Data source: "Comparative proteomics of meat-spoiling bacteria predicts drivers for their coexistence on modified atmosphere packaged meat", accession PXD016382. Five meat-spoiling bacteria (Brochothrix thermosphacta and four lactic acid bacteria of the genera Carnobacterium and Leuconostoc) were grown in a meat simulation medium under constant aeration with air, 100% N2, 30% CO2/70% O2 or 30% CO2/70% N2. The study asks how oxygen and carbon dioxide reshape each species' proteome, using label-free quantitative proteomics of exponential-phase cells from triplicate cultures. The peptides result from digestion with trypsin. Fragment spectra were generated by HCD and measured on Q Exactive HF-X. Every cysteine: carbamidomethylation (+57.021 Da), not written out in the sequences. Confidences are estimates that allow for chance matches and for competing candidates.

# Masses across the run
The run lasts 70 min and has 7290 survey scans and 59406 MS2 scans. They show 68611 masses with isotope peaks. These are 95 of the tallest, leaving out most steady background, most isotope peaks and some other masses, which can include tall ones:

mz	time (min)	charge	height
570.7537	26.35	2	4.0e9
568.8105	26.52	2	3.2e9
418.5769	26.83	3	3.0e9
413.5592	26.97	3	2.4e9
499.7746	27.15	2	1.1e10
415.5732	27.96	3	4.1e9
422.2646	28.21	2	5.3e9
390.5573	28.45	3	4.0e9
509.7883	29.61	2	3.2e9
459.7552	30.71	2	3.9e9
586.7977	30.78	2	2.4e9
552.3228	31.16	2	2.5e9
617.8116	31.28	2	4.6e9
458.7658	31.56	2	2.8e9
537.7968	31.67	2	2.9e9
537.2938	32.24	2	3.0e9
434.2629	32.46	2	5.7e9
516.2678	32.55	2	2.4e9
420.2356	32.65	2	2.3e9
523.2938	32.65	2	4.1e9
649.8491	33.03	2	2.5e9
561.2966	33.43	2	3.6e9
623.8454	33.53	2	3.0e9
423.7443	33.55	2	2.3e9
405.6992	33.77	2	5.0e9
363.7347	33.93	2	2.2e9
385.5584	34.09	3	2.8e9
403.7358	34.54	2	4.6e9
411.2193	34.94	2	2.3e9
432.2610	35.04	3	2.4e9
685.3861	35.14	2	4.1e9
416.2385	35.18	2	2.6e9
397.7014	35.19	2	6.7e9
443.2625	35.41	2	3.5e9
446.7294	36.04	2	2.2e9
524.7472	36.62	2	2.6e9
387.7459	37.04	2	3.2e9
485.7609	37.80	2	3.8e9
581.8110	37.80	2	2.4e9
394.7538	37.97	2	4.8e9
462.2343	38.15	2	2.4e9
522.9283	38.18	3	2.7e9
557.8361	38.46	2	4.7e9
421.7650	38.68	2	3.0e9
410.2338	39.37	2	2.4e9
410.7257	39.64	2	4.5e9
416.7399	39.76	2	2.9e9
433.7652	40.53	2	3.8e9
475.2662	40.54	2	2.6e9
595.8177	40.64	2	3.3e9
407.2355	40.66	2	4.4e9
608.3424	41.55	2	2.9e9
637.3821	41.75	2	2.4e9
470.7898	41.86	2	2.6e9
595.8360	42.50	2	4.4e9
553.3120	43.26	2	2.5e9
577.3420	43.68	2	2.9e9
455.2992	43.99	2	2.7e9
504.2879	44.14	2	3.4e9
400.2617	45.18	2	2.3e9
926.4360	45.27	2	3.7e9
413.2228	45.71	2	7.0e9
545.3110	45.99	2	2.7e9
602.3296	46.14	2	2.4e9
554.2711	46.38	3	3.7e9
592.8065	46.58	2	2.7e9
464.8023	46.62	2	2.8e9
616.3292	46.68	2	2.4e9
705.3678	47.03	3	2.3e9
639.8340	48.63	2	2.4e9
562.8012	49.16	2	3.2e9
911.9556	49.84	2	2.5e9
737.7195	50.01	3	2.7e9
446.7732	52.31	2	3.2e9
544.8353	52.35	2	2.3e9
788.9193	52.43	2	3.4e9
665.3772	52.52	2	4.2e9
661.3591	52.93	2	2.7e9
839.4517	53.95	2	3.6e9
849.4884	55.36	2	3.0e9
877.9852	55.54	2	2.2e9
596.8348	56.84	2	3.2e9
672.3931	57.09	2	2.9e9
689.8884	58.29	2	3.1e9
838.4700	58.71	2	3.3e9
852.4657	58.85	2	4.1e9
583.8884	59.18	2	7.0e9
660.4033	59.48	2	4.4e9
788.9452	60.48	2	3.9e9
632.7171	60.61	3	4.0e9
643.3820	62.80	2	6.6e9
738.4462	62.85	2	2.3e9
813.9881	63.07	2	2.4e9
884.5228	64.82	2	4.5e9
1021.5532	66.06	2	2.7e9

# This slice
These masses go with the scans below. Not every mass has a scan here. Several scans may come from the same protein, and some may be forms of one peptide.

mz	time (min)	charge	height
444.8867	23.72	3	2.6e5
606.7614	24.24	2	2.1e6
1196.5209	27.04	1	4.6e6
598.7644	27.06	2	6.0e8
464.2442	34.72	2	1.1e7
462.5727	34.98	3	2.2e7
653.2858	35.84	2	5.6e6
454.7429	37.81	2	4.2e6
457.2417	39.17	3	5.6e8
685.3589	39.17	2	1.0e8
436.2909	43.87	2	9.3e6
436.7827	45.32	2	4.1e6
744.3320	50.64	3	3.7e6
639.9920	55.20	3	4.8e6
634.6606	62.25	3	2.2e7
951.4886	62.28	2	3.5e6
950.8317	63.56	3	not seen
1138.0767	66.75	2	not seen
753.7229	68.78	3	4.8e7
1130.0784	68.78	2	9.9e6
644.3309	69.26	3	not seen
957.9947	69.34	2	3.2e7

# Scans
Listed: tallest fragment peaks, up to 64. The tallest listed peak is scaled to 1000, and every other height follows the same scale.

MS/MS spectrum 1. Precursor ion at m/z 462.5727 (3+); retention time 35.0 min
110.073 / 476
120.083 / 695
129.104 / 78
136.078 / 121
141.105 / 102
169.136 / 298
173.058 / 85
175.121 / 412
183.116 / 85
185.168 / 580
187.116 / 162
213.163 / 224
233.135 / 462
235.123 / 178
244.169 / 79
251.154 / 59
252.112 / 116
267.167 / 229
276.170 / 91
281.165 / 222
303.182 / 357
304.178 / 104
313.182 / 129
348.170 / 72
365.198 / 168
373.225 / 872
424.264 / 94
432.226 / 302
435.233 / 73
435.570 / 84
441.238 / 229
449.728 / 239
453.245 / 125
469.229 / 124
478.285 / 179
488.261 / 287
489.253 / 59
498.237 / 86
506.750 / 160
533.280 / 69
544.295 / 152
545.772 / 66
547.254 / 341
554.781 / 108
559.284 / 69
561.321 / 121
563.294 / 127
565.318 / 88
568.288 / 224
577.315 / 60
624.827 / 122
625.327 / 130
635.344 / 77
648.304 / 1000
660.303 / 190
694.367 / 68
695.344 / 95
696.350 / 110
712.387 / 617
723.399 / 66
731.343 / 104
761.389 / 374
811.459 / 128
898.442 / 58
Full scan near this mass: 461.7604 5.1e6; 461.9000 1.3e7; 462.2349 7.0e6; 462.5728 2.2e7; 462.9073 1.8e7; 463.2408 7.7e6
Assignments: 175.121 = y(1) +R, 303.182 = y(2) +Q, 432.226 = y(3) +E, 547.254 = y(4) +D, 648.304 = y(5) +T, 761.389 = y(6) +L, 898.442 = y(7) +H, 449.728 = y(7)++, 506.750 = y(8)++ +N, 563.294 = y(9)++ +L, 488.261 = b(4), 625.327 = b(5) +H, 498.237 = y(8)-NH3++, 554.781 = y(9)-NH3++, 424.264 = b(4)-CH4SO, 561.321 = b(5)-CH4SO, 469.229 = b(8)-NH3++, 233.135 = a(2), 441.238 = prec-CH4SO+++, 365.198 = internal LNH, 478.285 = internal ILNH, 110.073 = immonium H
Peptide: M[Oxidation]ILNHLTDEQR
Assignment confidence: confident, 99%
Protein: Probable DNA-directed RNA polymerase subunit delta (rpoE, A0A1D2LST6)

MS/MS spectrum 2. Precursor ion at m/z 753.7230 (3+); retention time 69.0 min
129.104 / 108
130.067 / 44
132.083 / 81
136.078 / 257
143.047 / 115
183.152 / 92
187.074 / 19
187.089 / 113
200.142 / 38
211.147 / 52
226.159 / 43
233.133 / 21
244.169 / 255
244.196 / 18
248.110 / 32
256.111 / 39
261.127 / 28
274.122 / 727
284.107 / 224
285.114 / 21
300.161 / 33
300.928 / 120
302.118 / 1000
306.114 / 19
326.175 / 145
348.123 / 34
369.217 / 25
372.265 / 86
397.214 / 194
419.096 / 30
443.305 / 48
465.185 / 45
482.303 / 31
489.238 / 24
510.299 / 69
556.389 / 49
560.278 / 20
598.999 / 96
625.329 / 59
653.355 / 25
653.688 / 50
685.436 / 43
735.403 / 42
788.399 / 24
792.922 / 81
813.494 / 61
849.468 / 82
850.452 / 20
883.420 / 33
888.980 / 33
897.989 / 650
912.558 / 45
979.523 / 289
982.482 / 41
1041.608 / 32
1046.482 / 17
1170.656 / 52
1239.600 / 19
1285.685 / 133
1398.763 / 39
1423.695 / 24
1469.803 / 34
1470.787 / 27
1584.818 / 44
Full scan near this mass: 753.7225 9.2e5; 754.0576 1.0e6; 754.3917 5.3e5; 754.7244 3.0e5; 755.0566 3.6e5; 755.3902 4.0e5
Assignments: 244.169 = y(2) +PK, 372.265 = y(3) +K, 443.305 = y(4) +A, 556.389 = y(5) +L, 685.436 = y(6) +E, 813.494 = y(7) +Q, 912.558 = y(8) +V, 1041.608 = y(9) +E, 1170.656 = y(10) +E, 1285.685 = y(11) +D, 1398.763 = y(12) +I, 1469.803 = y(13) +A, 735.403 = y(13)++, 1584.818 = y(14) +D, 792.922 = y(14)++, 849.468 = y(15)++ +L, 897.989 = y(16)++ +P, 598.999 = y(16)+++, 979.523 = y(17)++ +Y, 653.355 = y(17)+++, 302.118 = b(2) +DW, 465.185 = b(3) +Y, 129.104 = y(1)-H2O, 226.159 = y(2)-H2O, 888.980 = y(16)-H2O++, 284.107 = b(2)-H2O, 274.122 = a(2), 183.152 = internal PL-CO, 187.074 = internal DA, 200.142 = internal AK, 211.147 = internal PL, 233.133 = internal YP-CO, 261.127 = internal YP, 300.161 = internal LDA, 326.175 = internal PLD, 397.214 = internal PLDA, 489.238 = internal YPLD, 510.299 = internal PLDAI, 625.329 = internal PLDAID, 136.078 = immonium Y, 653.688 = y(17)+++ 13C
Peptide: DWYPLDAIDEEVQELAKPK
Assignment confidence: confident, 99%
Protein: Probable DNA-directed RNA polymerase subunit delta (rpoE, A0A1D2LST6)

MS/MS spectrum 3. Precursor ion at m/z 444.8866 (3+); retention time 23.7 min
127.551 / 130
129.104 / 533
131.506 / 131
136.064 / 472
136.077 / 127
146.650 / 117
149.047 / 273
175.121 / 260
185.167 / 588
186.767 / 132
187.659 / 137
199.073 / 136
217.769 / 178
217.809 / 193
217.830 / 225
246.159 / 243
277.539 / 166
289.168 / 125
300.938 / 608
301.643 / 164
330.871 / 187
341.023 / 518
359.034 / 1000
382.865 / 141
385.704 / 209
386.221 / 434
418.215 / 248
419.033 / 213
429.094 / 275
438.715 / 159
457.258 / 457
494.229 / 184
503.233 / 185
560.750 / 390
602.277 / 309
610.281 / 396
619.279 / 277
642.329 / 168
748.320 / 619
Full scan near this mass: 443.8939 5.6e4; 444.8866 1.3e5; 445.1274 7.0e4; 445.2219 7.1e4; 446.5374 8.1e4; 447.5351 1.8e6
Assignments: 175.121 = y(1) +R, 246.159 = y(2) +A, 619.279 = y(5) +EDE, 748.320 = y(6) +E, 438.715 = y(7)++ +K, 503.233 = y(8)++ +E, 560.750 = y(9)++ +D, 610.281 = y(10)++ +V, 494.229 = y(8)-H2O++, 185.167 = a(2)
Peptide: IVDEKEEDEAR
Assignment confidence: confident, 99%
Protein: ParB/Sulfiredoxin domain-containing protein (BTBSAS_110072, A0A2X0QEM9)

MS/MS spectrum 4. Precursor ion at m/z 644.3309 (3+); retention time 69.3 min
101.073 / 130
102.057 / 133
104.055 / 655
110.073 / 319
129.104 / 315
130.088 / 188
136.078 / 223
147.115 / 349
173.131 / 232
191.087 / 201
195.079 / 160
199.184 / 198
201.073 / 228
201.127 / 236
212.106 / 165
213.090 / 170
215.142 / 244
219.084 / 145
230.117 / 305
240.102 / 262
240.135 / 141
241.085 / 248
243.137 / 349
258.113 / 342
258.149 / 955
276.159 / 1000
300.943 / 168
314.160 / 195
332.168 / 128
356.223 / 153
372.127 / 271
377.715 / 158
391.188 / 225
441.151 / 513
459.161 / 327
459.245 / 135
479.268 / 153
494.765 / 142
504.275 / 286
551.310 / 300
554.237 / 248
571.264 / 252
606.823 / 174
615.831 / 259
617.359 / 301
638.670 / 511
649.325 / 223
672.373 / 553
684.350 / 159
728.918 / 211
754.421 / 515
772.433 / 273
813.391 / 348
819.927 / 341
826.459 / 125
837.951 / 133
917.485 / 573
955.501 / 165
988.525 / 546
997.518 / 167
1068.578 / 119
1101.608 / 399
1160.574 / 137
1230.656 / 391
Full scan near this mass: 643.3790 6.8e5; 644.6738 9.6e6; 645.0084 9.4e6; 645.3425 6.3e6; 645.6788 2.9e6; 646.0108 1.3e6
Assignments: 147.115 = y(1) +K, 276.159 = y(2) +E, 391.188 = y(3) +D, 504.275 = y(4) +L, 617.359 = y(5) +I, 754.421 = y(6) +H, 377.715 = y(6)++, 917.485 = y(7) +Y, 459.245 = y(7)++, 988.525 = y(8) +A, 494.765 = y(8)++, 1101.608 = y(9) +L, 551.310 = y(9)++, 1230.656 = y(10) +E, 615.831 = y(10)++, 672.373 = y(11)++ +I, 728.918 = y(12)++ +L, 772.433 = y(13)++ +S, 241.085 = b(2) +[Gln->pyro-Glu]-QE, 129.104 = y(1)-H2O, 130.088 = y(1)-NH3, 258.149 = y(2)-H2O, 606.823 = y(10)-H2O++, 213.090 = a(2), 173.131 = internal SL-CO, 201.127 = internal SL, 215.142 = internal IE-CO, 243.137 = internal IE, 356.223 = internal LIE, 479.268 = internal HILD, 101.073 = immonium Q, 102.057 = immonium E, 104.055 = immonium M, 110.073 = immonium H, 136.078 = immonium Y
Peptide: [Gln->pyro-Glu]-QEM[Oxidation]SLIELAYHILDEK
Assignment confidence: confident, 99%
Protein: Probable DNA-directed RNA polymerase subunit delta (rpoE, A0A1D2LST6)

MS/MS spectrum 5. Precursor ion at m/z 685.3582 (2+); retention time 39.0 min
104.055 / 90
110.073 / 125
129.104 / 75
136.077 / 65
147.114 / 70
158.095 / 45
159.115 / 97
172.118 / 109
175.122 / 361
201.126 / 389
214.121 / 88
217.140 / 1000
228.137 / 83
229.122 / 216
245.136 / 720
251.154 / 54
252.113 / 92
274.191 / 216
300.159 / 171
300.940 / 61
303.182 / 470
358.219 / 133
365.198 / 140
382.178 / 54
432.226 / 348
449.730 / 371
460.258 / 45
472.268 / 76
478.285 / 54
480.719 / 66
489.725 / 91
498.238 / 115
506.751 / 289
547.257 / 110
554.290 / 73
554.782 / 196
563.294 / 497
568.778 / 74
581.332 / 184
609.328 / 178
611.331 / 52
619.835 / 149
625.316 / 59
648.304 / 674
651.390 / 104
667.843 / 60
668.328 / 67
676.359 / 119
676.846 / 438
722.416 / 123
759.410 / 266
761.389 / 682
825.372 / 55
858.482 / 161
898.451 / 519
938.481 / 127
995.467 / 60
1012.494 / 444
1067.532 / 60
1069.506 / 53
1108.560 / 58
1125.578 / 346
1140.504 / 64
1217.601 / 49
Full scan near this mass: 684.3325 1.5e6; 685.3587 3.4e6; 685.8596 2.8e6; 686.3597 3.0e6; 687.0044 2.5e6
Against scan 1, this peptide measures about 15.99 Da lighter. Recurring here: scan 1's y(3), y(4), y(5), y(6), y(7), y(7)++, y(8)++ and y(9)++. Shifted by that mass: scan 1's b(4) to 472.268, b(5) to 609.328.
Assignments: 175.122 = y(1) +R, 303.182 = y(2) +Q, 432.226 = y(3) +E, 547.257 = y(4) +D, 648.304 = y(5) +T, 761.389 = y(6) +L, 898.451 = y(7) +H, 449.730 = y(7)++, 1012.494 = y(8) +N, 506.751 = y(8)++, 1125.578 = y(9) +L, 563.294 = y(9)++, 619.835 = y(10)++ +I, 245.136 = b(2) +MI, 358.219 = b(3) +L, 472.268 = b(4) +N, 609.328 = b(5) +H, 722.416 = b(6) +L, 938.481 = b(8) +TD, 1067.532 = b(9) +E, 158.095 = y(1)-NH3, 995.467 = y(8)-NH3, 498.238 = y(8)-NH3++, 1108.560 = y(9)-NH3, 554.290 = y(9)-H2O++, 554.782 = y(9)-NH3++, 217.140 = a(2), 581.332 = a(5), 676.359 = prec-H2O++, 676.846 = prec-NH3++, 228.137 = internal LN, 251.154 = internal HL, 252.113 = internal NH, 365.198 = internal LNH, 478.285 = internal ILNH, 104.055 = immonium M, 110.073 = immonium H
Peptide: MILNHLTDEQR
Assignment confidence: confident, 99%
Protein: Probable DNA-directed RNA polymerase subunit delta (rpoE, A0A1D2LST6)

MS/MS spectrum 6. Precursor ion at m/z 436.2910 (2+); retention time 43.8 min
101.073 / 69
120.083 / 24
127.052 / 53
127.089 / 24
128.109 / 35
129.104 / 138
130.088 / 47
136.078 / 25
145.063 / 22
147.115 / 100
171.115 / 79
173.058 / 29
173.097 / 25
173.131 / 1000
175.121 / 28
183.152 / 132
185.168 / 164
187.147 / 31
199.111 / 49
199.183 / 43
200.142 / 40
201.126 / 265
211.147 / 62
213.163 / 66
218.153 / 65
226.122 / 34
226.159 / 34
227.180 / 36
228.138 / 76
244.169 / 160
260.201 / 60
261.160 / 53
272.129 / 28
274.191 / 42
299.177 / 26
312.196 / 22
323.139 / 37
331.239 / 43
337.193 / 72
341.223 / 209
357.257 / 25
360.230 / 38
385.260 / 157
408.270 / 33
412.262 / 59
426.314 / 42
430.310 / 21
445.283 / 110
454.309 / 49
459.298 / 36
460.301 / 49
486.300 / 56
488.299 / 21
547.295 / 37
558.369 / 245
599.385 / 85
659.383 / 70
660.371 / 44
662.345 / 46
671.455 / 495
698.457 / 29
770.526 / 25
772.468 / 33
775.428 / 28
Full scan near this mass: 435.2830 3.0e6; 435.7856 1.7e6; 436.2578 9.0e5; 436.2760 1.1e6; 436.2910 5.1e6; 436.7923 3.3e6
Assignments: 147.115 = y(1) +K, 218.153 = y(2) +A, 331.239 = y(3) +I, 445.283 = y(4) +N, 558.369 = y(5) +I, 671.455 = y(6) +I, 770.526 = y(7) +V, 201.126 = b(2) +TV, 129.104 = y(1)-H2O, 130.088 = y(1)-NH3, 200.142 = y(2)-H2O, 173.131 = a(2), 185.168 = internal VI-CO, 199.183 = internal II-CO, 213.163 = internal VI, 227.180 = internal II, 228.138 = internal IN, 299.177 = internal NIA, 341.223 = internal IIN, 412.262 = internal INIA, 454.309 = internal IINI
Peptide: TVIINIAK
Assignment confidence: confident, 99%
Protein: Putative membrane protein containing permease domain (BTBSAS_220031, A0A2X0QIV9)
Further peaks fit a co-eluting peptide: GDVIELPK [z=2] - 173.058 = b(2), 244.169 = y(2), 272.129 = b(3), 357.257 = y(3), 486.300 = y(4), 599.385 = y(5), 698.457 = y(6)

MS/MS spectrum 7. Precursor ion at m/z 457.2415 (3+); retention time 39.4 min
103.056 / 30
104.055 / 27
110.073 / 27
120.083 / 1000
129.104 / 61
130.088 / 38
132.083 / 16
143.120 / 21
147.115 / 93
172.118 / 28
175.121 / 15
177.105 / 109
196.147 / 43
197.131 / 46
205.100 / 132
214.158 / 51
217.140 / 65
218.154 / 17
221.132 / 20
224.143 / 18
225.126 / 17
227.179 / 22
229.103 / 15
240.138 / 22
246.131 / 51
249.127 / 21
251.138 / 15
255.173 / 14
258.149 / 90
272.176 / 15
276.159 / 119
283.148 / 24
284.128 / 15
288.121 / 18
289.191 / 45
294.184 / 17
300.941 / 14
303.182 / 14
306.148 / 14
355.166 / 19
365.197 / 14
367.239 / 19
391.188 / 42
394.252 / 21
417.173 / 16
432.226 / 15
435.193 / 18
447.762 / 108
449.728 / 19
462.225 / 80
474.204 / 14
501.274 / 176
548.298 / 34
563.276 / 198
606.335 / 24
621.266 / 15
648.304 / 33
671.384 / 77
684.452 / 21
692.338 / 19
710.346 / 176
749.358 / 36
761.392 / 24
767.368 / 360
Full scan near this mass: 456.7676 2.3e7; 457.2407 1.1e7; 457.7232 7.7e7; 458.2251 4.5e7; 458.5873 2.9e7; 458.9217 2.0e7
Same neutral mass as scan 5, in a different charge state and at about the same time. Recurring here: that scan's y(1), y(2), y(3), y(5), y(6) and y(7)++.
Assignments: 175.121 = y(1) +R, 303.182 = y(2) +Q, 432.226 = y(3) +E, 648.304 = y(5) +TD, 761.392 = y(6) +L, 449.728 = y(7)++ +H, 217.140 = a(2), 104.055 = immonium M, 110.073 = immonium H
Peptide: MILNHLTDEQR
Assignment confidence: fairly confident, 90%
Protein: Probable DNA-directed RNA polymerase subunit delta (rpoE, A0A1D2LST6)

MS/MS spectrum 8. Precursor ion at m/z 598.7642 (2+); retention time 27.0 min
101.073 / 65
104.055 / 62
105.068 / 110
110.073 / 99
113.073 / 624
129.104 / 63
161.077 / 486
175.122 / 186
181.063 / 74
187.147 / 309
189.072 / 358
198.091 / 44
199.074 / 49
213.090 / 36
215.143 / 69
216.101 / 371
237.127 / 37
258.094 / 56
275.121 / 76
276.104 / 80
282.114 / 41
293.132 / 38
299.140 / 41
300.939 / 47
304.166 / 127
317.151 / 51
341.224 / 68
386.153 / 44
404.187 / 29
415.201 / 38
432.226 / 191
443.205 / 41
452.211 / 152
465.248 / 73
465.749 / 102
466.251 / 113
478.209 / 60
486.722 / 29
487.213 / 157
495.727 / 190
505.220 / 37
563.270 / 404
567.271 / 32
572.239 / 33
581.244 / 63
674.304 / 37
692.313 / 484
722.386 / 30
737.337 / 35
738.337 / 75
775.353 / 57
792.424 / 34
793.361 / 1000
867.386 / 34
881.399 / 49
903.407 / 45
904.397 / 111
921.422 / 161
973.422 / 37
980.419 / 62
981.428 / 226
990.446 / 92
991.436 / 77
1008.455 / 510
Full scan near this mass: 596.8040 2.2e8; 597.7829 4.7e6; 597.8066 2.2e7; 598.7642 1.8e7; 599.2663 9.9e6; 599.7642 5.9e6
Assignments: 175.122 = y(1) +R, 304.166 = y(2) +E, 432.226 = y(3) +Q, 563.270 = y(4) +M, 692.313 = y(5) +E, 793.361 = y(6) +T, 921.422 = y(7) +Q, 1008.455 = y(8) +S, 189.072 = b(2) +GM, 276.104 = b(3) +S, 415.201 = y(3)-NH3, 674.304 = y(5)-H2O, 775.353 = y(6)-H2O, 903.407 = y(7)-H2O, 904.397 = y(7)-NH3, 452.211 = y(7)-H2O++, 990.446 = y(8)-H2O, 991.436 = y(8)-NH3, 495.727 = y(8)-H2O++, 258.094 = b(3)-H2O, 386.153 = b(4)-H2O, 161.077 = a(2), 198.091 = internal SQ-H2O, 216.101 = internal SQ, 299.140 = internal SQT-H2O, 317.151 = internal SQT, 101.073 = immonium Q, 104.055 = immonium M
Peptide: GMSQTEMQER
Assignment confidence: confident, 99%
Protein: Probable DNA-directed RNA polymerase subunit delta (rpoE, A0A1D2LST6)

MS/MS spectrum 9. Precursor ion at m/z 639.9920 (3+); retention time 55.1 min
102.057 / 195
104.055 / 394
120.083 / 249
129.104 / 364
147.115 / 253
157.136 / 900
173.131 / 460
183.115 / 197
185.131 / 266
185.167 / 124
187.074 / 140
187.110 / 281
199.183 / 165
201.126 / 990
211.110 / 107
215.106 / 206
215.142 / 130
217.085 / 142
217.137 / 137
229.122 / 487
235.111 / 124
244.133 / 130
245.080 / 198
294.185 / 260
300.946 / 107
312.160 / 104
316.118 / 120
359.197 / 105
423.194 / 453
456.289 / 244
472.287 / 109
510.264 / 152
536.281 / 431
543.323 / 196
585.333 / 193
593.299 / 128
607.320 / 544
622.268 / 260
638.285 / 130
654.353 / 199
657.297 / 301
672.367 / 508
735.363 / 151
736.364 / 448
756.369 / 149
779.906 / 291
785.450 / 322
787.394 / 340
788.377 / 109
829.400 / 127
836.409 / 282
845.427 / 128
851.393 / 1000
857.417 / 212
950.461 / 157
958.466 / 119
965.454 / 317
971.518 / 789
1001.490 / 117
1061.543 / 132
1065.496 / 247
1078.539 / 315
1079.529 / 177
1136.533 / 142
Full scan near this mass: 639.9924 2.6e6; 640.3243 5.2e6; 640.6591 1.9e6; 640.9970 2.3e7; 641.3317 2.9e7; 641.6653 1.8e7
Assignments: 147.115 = y(1) +K, 294.185 = y(2) +F, 510.264 = y(4) +SE, 657.297 = y(5) +M[Oxidation], 756.369 = y(6) +V, 857.417 = y(7) +T, 958.466 = y(8) +T, 536.281 = y(9)++ +L, 779.906 = y(13)++, 845.427 = y(14)++ +M, 229.122 = b(2) +EV, 1061.543 = b(9), 129.104 = y(1)-H2O, 593.299 = y(5)-CH4SO, 211.110 = b(2)-H2O, 829.400 = b(7)-H2O, 102.057 = a(1), 201.126 = a(2), 104.055 = immonium M, 120.083 = immonium F
Peptide: EVMPFKDLTTVM[Oxidation]SEFK
Assignment confidence: confident, 99%
Protein: Probable DNA-directed RNA polymerase subunit delta (rpoE, A0A1D2LST6)

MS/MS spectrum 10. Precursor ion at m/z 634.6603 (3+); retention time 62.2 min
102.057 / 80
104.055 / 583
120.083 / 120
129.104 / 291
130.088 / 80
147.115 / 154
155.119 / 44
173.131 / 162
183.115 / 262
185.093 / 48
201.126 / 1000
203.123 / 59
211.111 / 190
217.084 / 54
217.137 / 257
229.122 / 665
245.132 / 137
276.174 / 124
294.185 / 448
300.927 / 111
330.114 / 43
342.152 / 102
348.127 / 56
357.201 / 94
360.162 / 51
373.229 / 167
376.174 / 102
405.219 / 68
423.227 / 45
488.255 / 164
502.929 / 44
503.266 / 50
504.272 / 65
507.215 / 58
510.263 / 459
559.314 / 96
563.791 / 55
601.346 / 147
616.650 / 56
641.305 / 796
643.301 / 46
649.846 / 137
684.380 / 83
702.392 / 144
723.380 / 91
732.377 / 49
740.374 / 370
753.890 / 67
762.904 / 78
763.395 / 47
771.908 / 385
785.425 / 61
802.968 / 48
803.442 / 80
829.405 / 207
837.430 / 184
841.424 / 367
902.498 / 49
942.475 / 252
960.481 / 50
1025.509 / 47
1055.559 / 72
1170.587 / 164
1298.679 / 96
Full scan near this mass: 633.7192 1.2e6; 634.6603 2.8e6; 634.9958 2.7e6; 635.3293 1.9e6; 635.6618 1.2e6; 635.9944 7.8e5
Relative to scan 9, this peptide measures about 16.00 Da lighter. The peaks in common include scan 9's b(2), y(1), y(2) and y(4). Shifted by that mass, divided by the ion's charge: that scan's y(5) to 641.305, y(6) to 740.374, y(7) to 841.424, y(8) to 942.475, y(13)++ to 771.908.
Assignments: 147.115 = y(1) +K, 294.185 = y(2) +F, 423.227 = y(3) +E, 510.263 = y(4) +S, 641.305 = y(5) +M, 740.374 = y(6) +V, 841.424 = y(7) +T, 942.475 = y(8) +T, 1055.559 = y(9) +L, 1170.587 = y(10) +D, 1298.679 = y(11) +K, 649.846 = y(11)++, 723.380 = y(12)++ +F, 771.908 = y(13)++ +P, 837.430 = y(14)++ +M, 229.122 = b(2) +EV, 360.162 = b(3) +M, 129.104 = y(1)-H2O, 130.088 = y(1)-NH3, 276.174 = y(2)-H2O, 405.219 = y(3)-H2O, 762.904 = y(13)-H2O++, 763.395 = y(13)-NH3++, 211.111 = b(2)-H2O, 342.152 = b(3)-H2O, 829.405 = b(7)-H2O, 102.057 = a(1), 201.126 = a(2), 217.084 = internal SE, 217.137 = internal PF-CO, 245.132 = internal PF, 330.114 = internal MSE-H2O, 348.127 = internal MSE, 373.229 = internal PFK, 376.174 = internal MPF, 488.255 = internal PFKD, 504.272 = internal MPFK, 601.346 = internal PFKDL, 702.392 = internal PFKDLT, 104.055 = immonium M, 120.083 = immonium F
Peptide: EVMPFKDLTTVMSEFK
Assignment confidence: confident, 99%
Protein: Probable DNA-directed RNA polymerase subunit delta (rpoE, A0A1D2LST6)

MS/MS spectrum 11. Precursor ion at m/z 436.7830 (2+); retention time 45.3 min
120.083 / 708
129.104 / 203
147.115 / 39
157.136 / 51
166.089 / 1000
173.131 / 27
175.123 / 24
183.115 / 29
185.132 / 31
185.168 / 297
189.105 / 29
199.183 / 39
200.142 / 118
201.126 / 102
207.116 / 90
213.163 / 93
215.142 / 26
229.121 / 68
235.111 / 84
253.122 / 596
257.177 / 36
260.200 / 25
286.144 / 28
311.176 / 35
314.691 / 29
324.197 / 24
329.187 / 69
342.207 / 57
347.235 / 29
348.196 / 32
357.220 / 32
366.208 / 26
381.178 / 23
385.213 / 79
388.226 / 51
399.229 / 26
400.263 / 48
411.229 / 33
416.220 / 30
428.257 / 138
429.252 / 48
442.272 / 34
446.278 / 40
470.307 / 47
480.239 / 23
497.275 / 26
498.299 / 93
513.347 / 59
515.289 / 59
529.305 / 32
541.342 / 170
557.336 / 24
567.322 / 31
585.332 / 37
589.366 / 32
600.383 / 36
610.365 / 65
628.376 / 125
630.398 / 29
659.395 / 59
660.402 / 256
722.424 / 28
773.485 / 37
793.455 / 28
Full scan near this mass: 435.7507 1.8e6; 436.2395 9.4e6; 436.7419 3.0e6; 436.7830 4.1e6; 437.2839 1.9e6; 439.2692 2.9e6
Assignments: 147.115 = y(1) +K, 260.200 = y(2) +L, 347.235 = y(3) +S, 589.366 = y(5) +LE, 660.402 = y(6) +A, 773.485 = y(7) +I, 213.163 = b(2) +VI, 129.104 = y(1)-H2O, 185.168 = a(2)
Peptide: VIALESLK
Assignment confidence: confident, 99%
Protein: ParB/Sulfiredoxin domain-containing protein (BTBSAS_110072, A0A2X0QEM9)

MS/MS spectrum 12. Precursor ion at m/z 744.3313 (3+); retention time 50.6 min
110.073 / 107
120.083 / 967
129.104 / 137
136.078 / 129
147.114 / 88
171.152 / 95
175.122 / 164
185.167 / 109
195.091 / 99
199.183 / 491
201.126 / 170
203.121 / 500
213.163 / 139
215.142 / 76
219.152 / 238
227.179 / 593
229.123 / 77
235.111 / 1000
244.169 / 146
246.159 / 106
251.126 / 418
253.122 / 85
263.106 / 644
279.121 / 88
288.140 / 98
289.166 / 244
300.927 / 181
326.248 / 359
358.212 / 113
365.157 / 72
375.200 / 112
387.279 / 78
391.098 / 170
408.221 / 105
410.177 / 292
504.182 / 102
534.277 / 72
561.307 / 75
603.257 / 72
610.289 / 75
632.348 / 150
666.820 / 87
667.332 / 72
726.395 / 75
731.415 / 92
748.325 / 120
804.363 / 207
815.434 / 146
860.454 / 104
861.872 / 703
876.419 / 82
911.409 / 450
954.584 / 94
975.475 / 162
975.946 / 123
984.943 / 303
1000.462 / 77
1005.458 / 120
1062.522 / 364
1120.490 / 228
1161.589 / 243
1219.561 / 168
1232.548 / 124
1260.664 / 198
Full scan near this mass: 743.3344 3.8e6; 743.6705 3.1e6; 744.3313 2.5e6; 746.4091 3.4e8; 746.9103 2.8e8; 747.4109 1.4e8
Against scan 3, this peptide measures about 898.33 Da heavier. Shared peaks include that scan's y(1), y(2), y(6) and y(10)++.
Assignments: 175.122 = y(1) +R, 246.159 = y(2) +A, 375.200 = y(3) +E, 748.325 = y(6) +EED, 876.419 = y(7) +K, 1005.458 = y(8) +E, 1120.490 = y(9) +D, 1219.561 = y(10) +V, 610.289 = y(10)++, 666.820 = y(11)++ +I, 804.363 = y(13)++ +CD, 861.872 = y(14)++ +D, 911.409 = y(15)++ +V, 984.943 = y(16)++ +F, 263.106 = b(2) +DF, 410.177 = b(3) +F, 235.111 = a(2), 185.167 = internal IV-CO, 201.126 = internal DI-CO, 213.163 = internal IV, 229.123 = internal DI, 391.098 = internal DCD, 504.182 = internal DCDI, 120.083 = immonium F
Peptide: DFFVDCDIVDEKEEDEAR
Assignment confidence: confident, 99%
Protein: ParB/Sulfiredoxin domain-containing protein (BTBSAS_110072, A0A2X0QEM9)

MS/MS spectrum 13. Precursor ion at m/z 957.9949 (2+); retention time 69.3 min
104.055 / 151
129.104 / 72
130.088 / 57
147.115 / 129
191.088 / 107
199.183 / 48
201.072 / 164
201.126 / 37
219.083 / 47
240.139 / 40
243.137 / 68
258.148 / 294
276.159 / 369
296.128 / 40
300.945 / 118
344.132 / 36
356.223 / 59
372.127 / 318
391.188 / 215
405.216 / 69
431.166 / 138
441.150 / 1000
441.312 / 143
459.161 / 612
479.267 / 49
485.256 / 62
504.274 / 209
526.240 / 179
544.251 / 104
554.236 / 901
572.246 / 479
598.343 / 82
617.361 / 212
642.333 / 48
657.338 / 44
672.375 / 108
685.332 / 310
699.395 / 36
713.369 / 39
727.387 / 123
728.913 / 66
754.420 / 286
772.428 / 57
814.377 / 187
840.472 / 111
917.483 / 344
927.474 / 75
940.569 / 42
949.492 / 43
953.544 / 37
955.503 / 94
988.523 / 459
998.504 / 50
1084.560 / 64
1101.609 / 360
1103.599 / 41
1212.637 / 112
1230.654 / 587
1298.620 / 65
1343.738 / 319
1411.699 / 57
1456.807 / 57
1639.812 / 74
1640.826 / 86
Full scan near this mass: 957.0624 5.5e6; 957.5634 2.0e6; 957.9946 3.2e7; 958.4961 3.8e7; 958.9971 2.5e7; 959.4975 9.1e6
Compared with scan 4, this peptide measures about 16.00 Da lighter. The peaks in common include that scan's y(6), y(7), y(8), y(9), y(10), y(11)++, y(12)++ and y(13)++.
Assignments: 147.115 = y(1) +K, 276.159 = y(2) +E, 391.188 = y(3) +D, 504.274 = y(4) +L, 617.361 = y(5) +I, 754.420 = y(6) +H, 917.483 = y(7) +Y, 988.523 = y(8) +A, 1101.609 = y(9) +L, 1230.654 = y(10) +E, 1343.738 = y(11) +I, 672.375 = y(11)++, 728.913 = y(12)++ +L, 772.428 = y(13)++ +S, 372.127 = b(3) +[Gln->pyro-Glu]-QEM, 459.161 = b(4) +S, 572.246 = b(5) +L, 685.332 = b(6) +I, 814.377 = b(7) +E, 998.504 = b(9) +LA, 1298.620 = b(11) +YH, 1411.699 = b(12) +I, 1639.812 = b(14) +LD, 129.104 = y(1)-H2O, 130.088 = y(1)-NH3, 258.148 = y(2)-H2O, 1212.637 = y(10)-H2O, 441.150 = b(4)-H2O, 554.236 = b(5)-H2O, 344.132 = a(3), 431.166 = a(4), 544.251 = a(5), 657.338 = a(6), 191.088 = internal MS-CO, 201.072 = internal MS-H2O, 201.126 = internal SL, 219.083 = internal MS, 243.137 = internal IE, 356.223 = internal LIE, 479.267 = internal HILD, 485.256 = internal LAYH, 104.055 = immonium M, 1640.826 = b(14) 13C
Peptide: [Gln->pyro-Glu]-QEMSLIELAYHILDEK
Assignment confidence: confident, 99%
Protein: Probable DNA-directed RNA polymerase subunit delta (rpoE, A0A1D2LST6)

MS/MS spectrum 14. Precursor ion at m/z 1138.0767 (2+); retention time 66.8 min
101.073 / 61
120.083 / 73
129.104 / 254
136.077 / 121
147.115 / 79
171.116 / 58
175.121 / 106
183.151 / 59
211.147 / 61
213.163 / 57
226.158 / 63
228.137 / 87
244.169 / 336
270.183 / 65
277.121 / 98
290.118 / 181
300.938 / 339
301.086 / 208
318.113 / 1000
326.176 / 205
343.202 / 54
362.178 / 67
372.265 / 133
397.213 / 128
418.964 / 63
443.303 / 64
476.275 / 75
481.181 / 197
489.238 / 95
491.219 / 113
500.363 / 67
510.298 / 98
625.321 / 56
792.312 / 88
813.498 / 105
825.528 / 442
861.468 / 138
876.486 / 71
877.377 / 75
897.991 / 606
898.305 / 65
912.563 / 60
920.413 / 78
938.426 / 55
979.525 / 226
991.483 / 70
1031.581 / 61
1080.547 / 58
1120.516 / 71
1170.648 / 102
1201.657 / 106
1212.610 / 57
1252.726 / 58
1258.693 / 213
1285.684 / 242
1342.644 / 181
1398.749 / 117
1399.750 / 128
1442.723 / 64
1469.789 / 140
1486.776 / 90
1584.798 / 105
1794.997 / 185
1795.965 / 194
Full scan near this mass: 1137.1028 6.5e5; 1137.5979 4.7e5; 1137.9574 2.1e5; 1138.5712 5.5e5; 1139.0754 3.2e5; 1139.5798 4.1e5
Relative to scan 2, this peptide measures about 15.99 Da heavier. Recurring here: that scan's y(7), y(8), y(10), y(11), y(12), y(13), y(16)++ and y(17)++. Shifted by that mass: scan 2's b(2) to 318.113, b(3) to 481.181.
Assignments: 147.115 = y(1) +K, 244.169 = y(2) +P, 372.265 = y(3) +K, 443.303 = y(4) +A, 813.498 = y(7) +QEL, 912.563 = y(8) +V, 1170.648 = y(10) +EE, 1285.684 = y(11) +D, 1398.749 = y(12) +I, 1469.789 = y(13) +A, 1794.997 = y(16) +PLD, 897.991 = y(16)++, 979.525 = y(17)++ +Y, 1080.547 = y(18)++ +W[Oxidation], 318.113 = b(2) +DW[Oxidation], 481.181 = b(3) +Y, 877.377 = b(7), 129.104 = y(1)-H2O, 226.158 = y(2)-H2O, 290.118 = a(2), 183.151 = internal PL-CO, 211.147 = internal PL, 228.137 = internal VQ, 326.176 = internal PLD, 397.213 = internal PLDA, 489.238 = internal YPLD, 510.298 = internal PLDAI, 101.073 = immonium Q, 136.077 = immonium Y, 1399.750 = y(12) 13C
Peptide: DW[Oxidation]YPLDAIDEEVQELAKPK
Assignment confidence: fairly confident, 90%
Protein: Probable DNA-directed RNA polymerase subunit delta (rpoE, A0A1D2LST6)

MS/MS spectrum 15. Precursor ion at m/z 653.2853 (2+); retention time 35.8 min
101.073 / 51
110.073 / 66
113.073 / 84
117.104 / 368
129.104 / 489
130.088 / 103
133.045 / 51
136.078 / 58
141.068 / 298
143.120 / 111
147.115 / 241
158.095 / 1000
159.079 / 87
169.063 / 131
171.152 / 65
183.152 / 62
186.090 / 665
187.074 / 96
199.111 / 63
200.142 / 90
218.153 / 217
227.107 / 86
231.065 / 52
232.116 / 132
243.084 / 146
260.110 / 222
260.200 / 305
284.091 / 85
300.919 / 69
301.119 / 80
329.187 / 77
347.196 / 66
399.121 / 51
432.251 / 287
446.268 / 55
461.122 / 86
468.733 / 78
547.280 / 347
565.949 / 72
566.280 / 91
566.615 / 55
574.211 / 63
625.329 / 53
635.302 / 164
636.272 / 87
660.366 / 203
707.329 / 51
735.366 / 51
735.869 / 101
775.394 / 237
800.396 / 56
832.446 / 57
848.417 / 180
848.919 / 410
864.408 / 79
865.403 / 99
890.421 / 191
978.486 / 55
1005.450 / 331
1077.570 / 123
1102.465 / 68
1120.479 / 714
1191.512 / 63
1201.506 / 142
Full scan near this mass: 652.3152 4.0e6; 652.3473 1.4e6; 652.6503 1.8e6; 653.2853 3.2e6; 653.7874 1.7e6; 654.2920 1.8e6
Assignments: 147.115 = y(1) +K, 260.200 = y(2) +L, 432.251 = y(4) +GD, 547.280 = y(5) +D, 660.366 = y(6) +I, 775.394 = y(7) +D, 890.421 = y(8) +D, 1005.450 = y(9) +D, 1120.479 = y(10) +D, 1191.512 = y(11) +A, 186.090 = b(2) +NA, 301.119 = b(3) +D, 129.104 = y(1)-H2O, 130.088 = y(1)-NH3, 1102.465 = y(10)-H2O, 169.063 = b(2)-NH3, 284.091 = b(3)-NH3, 399.121 = b(4)-NH3, 158.095 = a(2), 159.079 = internal AD-CO, 187.074 = internal AD, 231.065 = internal DD, 461.122 = internal DDDD
Peptide: NADDDDIDGDLK
Assignment confidence: confident, 99%
Protein: Probable DNA-directed RNA polymerase subunit delta (rpoE, A0A1D2LST6)

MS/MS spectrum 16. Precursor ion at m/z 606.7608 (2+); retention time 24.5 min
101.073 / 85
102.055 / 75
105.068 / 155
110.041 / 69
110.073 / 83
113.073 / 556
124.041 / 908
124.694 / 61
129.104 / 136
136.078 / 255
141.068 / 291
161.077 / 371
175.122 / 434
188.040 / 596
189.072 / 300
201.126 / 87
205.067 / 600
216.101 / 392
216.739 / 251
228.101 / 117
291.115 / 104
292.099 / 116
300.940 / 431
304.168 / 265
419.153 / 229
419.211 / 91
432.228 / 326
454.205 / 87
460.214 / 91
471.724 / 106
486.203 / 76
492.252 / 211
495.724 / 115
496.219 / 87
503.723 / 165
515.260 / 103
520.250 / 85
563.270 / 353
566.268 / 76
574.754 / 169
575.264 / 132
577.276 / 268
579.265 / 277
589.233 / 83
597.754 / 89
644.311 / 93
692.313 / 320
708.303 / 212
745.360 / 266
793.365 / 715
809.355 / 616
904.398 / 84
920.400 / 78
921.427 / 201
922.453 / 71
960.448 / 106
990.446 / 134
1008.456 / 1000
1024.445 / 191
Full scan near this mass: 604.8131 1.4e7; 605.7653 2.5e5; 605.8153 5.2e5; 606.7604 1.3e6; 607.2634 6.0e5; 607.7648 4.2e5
Relative to scan 8, the neutral mass is about 15.99 Da heavier. The peaks in common include scan 8's y(1), y(2), y(3), y(4), y(5), y(6), y(7) and y(8). Shifted by that mass: scan 8's b(2) to 205.067, b(3) to 292.099.
Assignments: 175.122 = y(1) +R, 304.168 = y(2) +E, 432.228 = y(3) +Q, 563.270 = y(4) +M, 692.313 = y(5) +E, 793.365 = y(6) +T, 921.427 = y(7) +Q, 1008.456 = y(8) +S, 205.067 = b(2) +GM[Oxidation], 292.099 = b(3) +S, 904.398 = y(7)-NH3, 990.446 = y(8)-H2O, 495.724 = y(8)-H2O++, 496.219 = y(8)-NH3++, 141.068 = b(2)-CH4SO, 228.101 = b(3)-CH4SO, 597.754 = prec-H2O++, 101.073 = immonium Q, 102.055 = immonium E
Peptide: GM[Oxidation]SQTEMQER
Assignment confidence: confident, 99%
Protein: Probable DNA-directed RNA polymerase subunit delta (rpoE, A0A1D2LST6)

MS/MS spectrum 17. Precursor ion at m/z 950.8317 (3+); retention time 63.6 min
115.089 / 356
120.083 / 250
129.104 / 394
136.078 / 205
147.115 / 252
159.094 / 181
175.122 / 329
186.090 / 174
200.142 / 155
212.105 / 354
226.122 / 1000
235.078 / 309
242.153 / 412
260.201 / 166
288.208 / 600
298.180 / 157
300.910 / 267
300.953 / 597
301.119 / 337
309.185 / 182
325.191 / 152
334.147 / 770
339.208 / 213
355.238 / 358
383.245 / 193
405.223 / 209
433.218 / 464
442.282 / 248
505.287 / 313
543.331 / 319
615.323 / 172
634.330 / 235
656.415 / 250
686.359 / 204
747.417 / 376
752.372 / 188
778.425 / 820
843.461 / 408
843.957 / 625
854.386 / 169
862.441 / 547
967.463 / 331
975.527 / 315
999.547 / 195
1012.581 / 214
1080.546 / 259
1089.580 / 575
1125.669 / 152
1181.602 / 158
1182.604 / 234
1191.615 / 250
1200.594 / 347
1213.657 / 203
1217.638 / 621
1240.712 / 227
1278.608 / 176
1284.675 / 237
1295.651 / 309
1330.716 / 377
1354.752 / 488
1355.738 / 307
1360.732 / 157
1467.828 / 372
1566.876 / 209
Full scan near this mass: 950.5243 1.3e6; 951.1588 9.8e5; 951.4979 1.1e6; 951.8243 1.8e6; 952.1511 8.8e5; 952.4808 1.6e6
Assignments: 147.115 = y(1) +K, 260.201 = y(2) +L, 505.287 = y(4) +NM, 634.330 = y(5) +E, 747.417 = y(6) +I, 862.441 = y(7) +D, 975.527 = y(8) +L, 1089.580 = y(9) +N, 1217.638 = y(10) +Q, 1330.716 = y(11) +I, 778.425 = y(13)++ +PQ, 186.090 = b(2) +AN, 301.119 = b(3) +D, 854.386 = b(7), 967.463 = b(8) +L, 1080.546 = b(9) +L, 1181.602 = b(10) +T, 1295.651 = b(11) +N, 129.104 = y(1)-H2O, 1200.594 = y(10)-NH3, 1278.608 = b(11)-NH3, 752.372 = b(13)-NH3++, 339.208 = internal PQI, 120.083 = immonium F, 136.078 = immonium Y
Peptide: ANDYFDKLLTNPQIQNLDIENMLK
Assignment confidence: confident, 99%
Protein: Putative membrane protein containing permease domain (BTBSAS_220031, A0A2X0QIV9)

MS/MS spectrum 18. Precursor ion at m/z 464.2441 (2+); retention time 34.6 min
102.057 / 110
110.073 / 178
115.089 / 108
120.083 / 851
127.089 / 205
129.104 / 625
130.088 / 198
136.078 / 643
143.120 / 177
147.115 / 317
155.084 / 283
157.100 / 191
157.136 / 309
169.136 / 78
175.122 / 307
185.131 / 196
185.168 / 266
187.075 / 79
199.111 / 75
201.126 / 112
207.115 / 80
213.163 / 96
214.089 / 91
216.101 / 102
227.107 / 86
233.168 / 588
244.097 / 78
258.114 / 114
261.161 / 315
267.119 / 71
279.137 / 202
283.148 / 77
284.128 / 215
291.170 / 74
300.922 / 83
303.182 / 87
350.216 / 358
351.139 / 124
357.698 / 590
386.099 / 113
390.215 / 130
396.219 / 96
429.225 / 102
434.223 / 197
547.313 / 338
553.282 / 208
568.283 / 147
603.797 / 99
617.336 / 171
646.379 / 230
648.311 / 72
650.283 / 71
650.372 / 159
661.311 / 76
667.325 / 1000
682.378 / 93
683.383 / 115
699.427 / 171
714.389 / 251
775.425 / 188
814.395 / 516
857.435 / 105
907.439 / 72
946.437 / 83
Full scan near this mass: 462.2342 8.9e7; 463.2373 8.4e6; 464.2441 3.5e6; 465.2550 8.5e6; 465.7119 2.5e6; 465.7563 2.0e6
Assignments: 175.122 = y(1) +R, 303.182 = y(2) +Q, 390.215 = y(3) +S, 553.282 = y(4) +Y, 667.325 = y(5) +N, 814.395 = y(6) +F, 261.161 = b(2) +IF, 233.168 = a(2), 120.083 = immonium F, 136.078 = immonium Y
Peptide: IFNYSQR
Assignment confidence: confident, 99%
Protein: Uncharacterized protein (CNY62_01370, A0A1D2LTE6)

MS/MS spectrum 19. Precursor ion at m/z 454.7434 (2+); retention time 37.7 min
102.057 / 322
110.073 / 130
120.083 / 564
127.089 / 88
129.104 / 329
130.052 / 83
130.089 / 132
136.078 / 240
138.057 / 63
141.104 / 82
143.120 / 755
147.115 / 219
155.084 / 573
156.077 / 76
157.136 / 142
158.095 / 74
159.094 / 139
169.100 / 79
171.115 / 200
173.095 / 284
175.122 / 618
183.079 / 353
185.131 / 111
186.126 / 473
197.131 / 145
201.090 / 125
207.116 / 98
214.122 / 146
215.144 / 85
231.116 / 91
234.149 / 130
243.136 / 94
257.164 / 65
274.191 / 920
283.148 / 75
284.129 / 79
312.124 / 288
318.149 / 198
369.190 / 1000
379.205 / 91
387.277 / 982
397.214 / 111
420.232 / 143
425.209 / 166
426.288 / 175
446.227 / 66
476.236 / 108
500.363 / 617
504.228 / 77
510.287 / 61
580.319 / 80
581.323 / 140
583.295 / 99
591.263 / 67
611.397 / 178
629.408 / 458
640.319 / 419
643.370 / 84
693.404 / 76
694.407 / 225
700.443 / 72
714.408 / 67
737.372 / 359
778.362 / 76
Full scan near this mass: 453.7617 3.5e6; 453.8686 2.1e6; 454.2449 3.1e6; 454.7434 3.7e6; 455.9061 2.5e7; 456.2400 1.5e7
Assignments: 147.115 = y(1) +K, 234.149 = y(2) +S, 420.232 = y(3) +W, 583.295 = y(4) +Y, 640.319 = y(5) +G, 737.372 = y(6) +P, 369.190 = y(6)++, 171.115 = b(2) +AV, 129.104 = y(1)-H2O, 130.089 = y(1)-NH3, 283.148 = y(4)-H2O++, 143.120 = a(2), 318.149 = internal PGY, 504.228 = internal PGYW, 591.263 = internal PGYWS, 136.078 = immonium Y, 159.094 = immonium W
Peptide: AVPGYWSK selected as M+1
Assignment confidence: confident, 99%
Protein: Putative membrane protein containing permease domain (BTBSAS_220031, A0A2X0QIV9)

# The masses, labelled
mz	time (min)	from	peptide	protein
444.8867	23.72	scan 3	IVDEKEEDEAR	ParB/Sulfiredoxin domain-containing protein (A0A2X0QEM9)
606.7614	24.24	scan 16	GM[Oxidation]SQTEMQER	rpoE
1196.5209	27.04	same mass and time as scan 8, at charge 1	GMSQTEMQER	rpoE
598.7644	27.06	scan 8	GMSQTEMQER	rpoE
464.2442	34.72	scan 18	IFNYSQR	Uncharacterized protein (A0A1D2LTE6)
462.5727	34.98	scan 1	M[Oxidation]ILNHLTDEQR	rpoE
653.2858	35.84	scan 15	NADDDDIDGDLK	rpoE
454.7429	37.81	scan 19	AVPGYWSK selected as M+1	Putative membrane protein containing permease domain (A0A2X0QIV9)
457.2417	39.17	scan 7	MILNHLTDEQR	rpoE
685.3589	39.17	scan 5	MILNHLTDEQR	rpoE
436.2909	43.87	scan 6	TVIINIAK	Putative membrane protein containing permease domain (A0A2X0QIV9)
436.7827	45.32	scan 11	VIALESLK	ParB/Sulfiredoxin domain-containing protein (A0A2X0QEM9)
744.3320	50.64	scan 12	DFFVDCDIVDEKEEDEAR	ParB/Sulfiredoxin domain-containing protein (A0A2X0QEM9)
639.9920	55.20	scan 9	EVMPFKDLTTVM[Oxidation]SEFK	rpoE
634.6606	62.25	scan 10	EVMPFKDLTTVMSEFK	rpoE
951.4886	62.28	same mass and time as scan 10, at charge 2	EVMPFKDLTTVMSEFK	rpoE
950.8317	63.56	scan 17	ANDYFDKLLTNPQIQNLDIENMLK	Putative membrane protein containing permease domain (A0A2X0QIV9)
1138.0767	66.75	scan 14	DW[Oxidation]YPLDAIDEEVQELAKPK	rpoE
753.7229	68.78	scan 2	DWYPLDAIDEEVQELAKPK	rpoE
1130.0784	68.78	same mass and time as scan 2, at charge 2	DWYPLDAIDEEVQELAKPK	rpoE
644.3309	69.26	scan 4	[Gln->pyro-Glu]-QEM[Oxidation]SLIELAYHILDEK	rpoE
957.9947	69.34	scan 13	[Gln->pyro-Glu]-QEMSLIELAYHILDEK	rpoE

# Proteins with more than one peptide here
- Scans 1, 2, 4, 5, 7, 8, 9, 10, 13, 14, 15 and 16: 6 peptides of Probable DNA-directed RNA polymerase subunit delta (rpoE, A0A1D2LST6). These scans cover residues 1-27, 29-54, 80-98 and 137-148 of its 168 residues.
- Scans 3, 11 and 12: 3 peptides of ParB/Sulfiredoxin domain-containing protein (BTBSAS_110072, A0A2X0QEM9). These scans cover residues 61-68 and 111-128 of its 329 residues.
- Scans 6, 17 and 19: 3 peptides of Putative membrane protein containing permease domain (BTBSAS_220031, A0A2X0QIV9). These scans cover residues 105-136 and 344-351 of its 366 residues.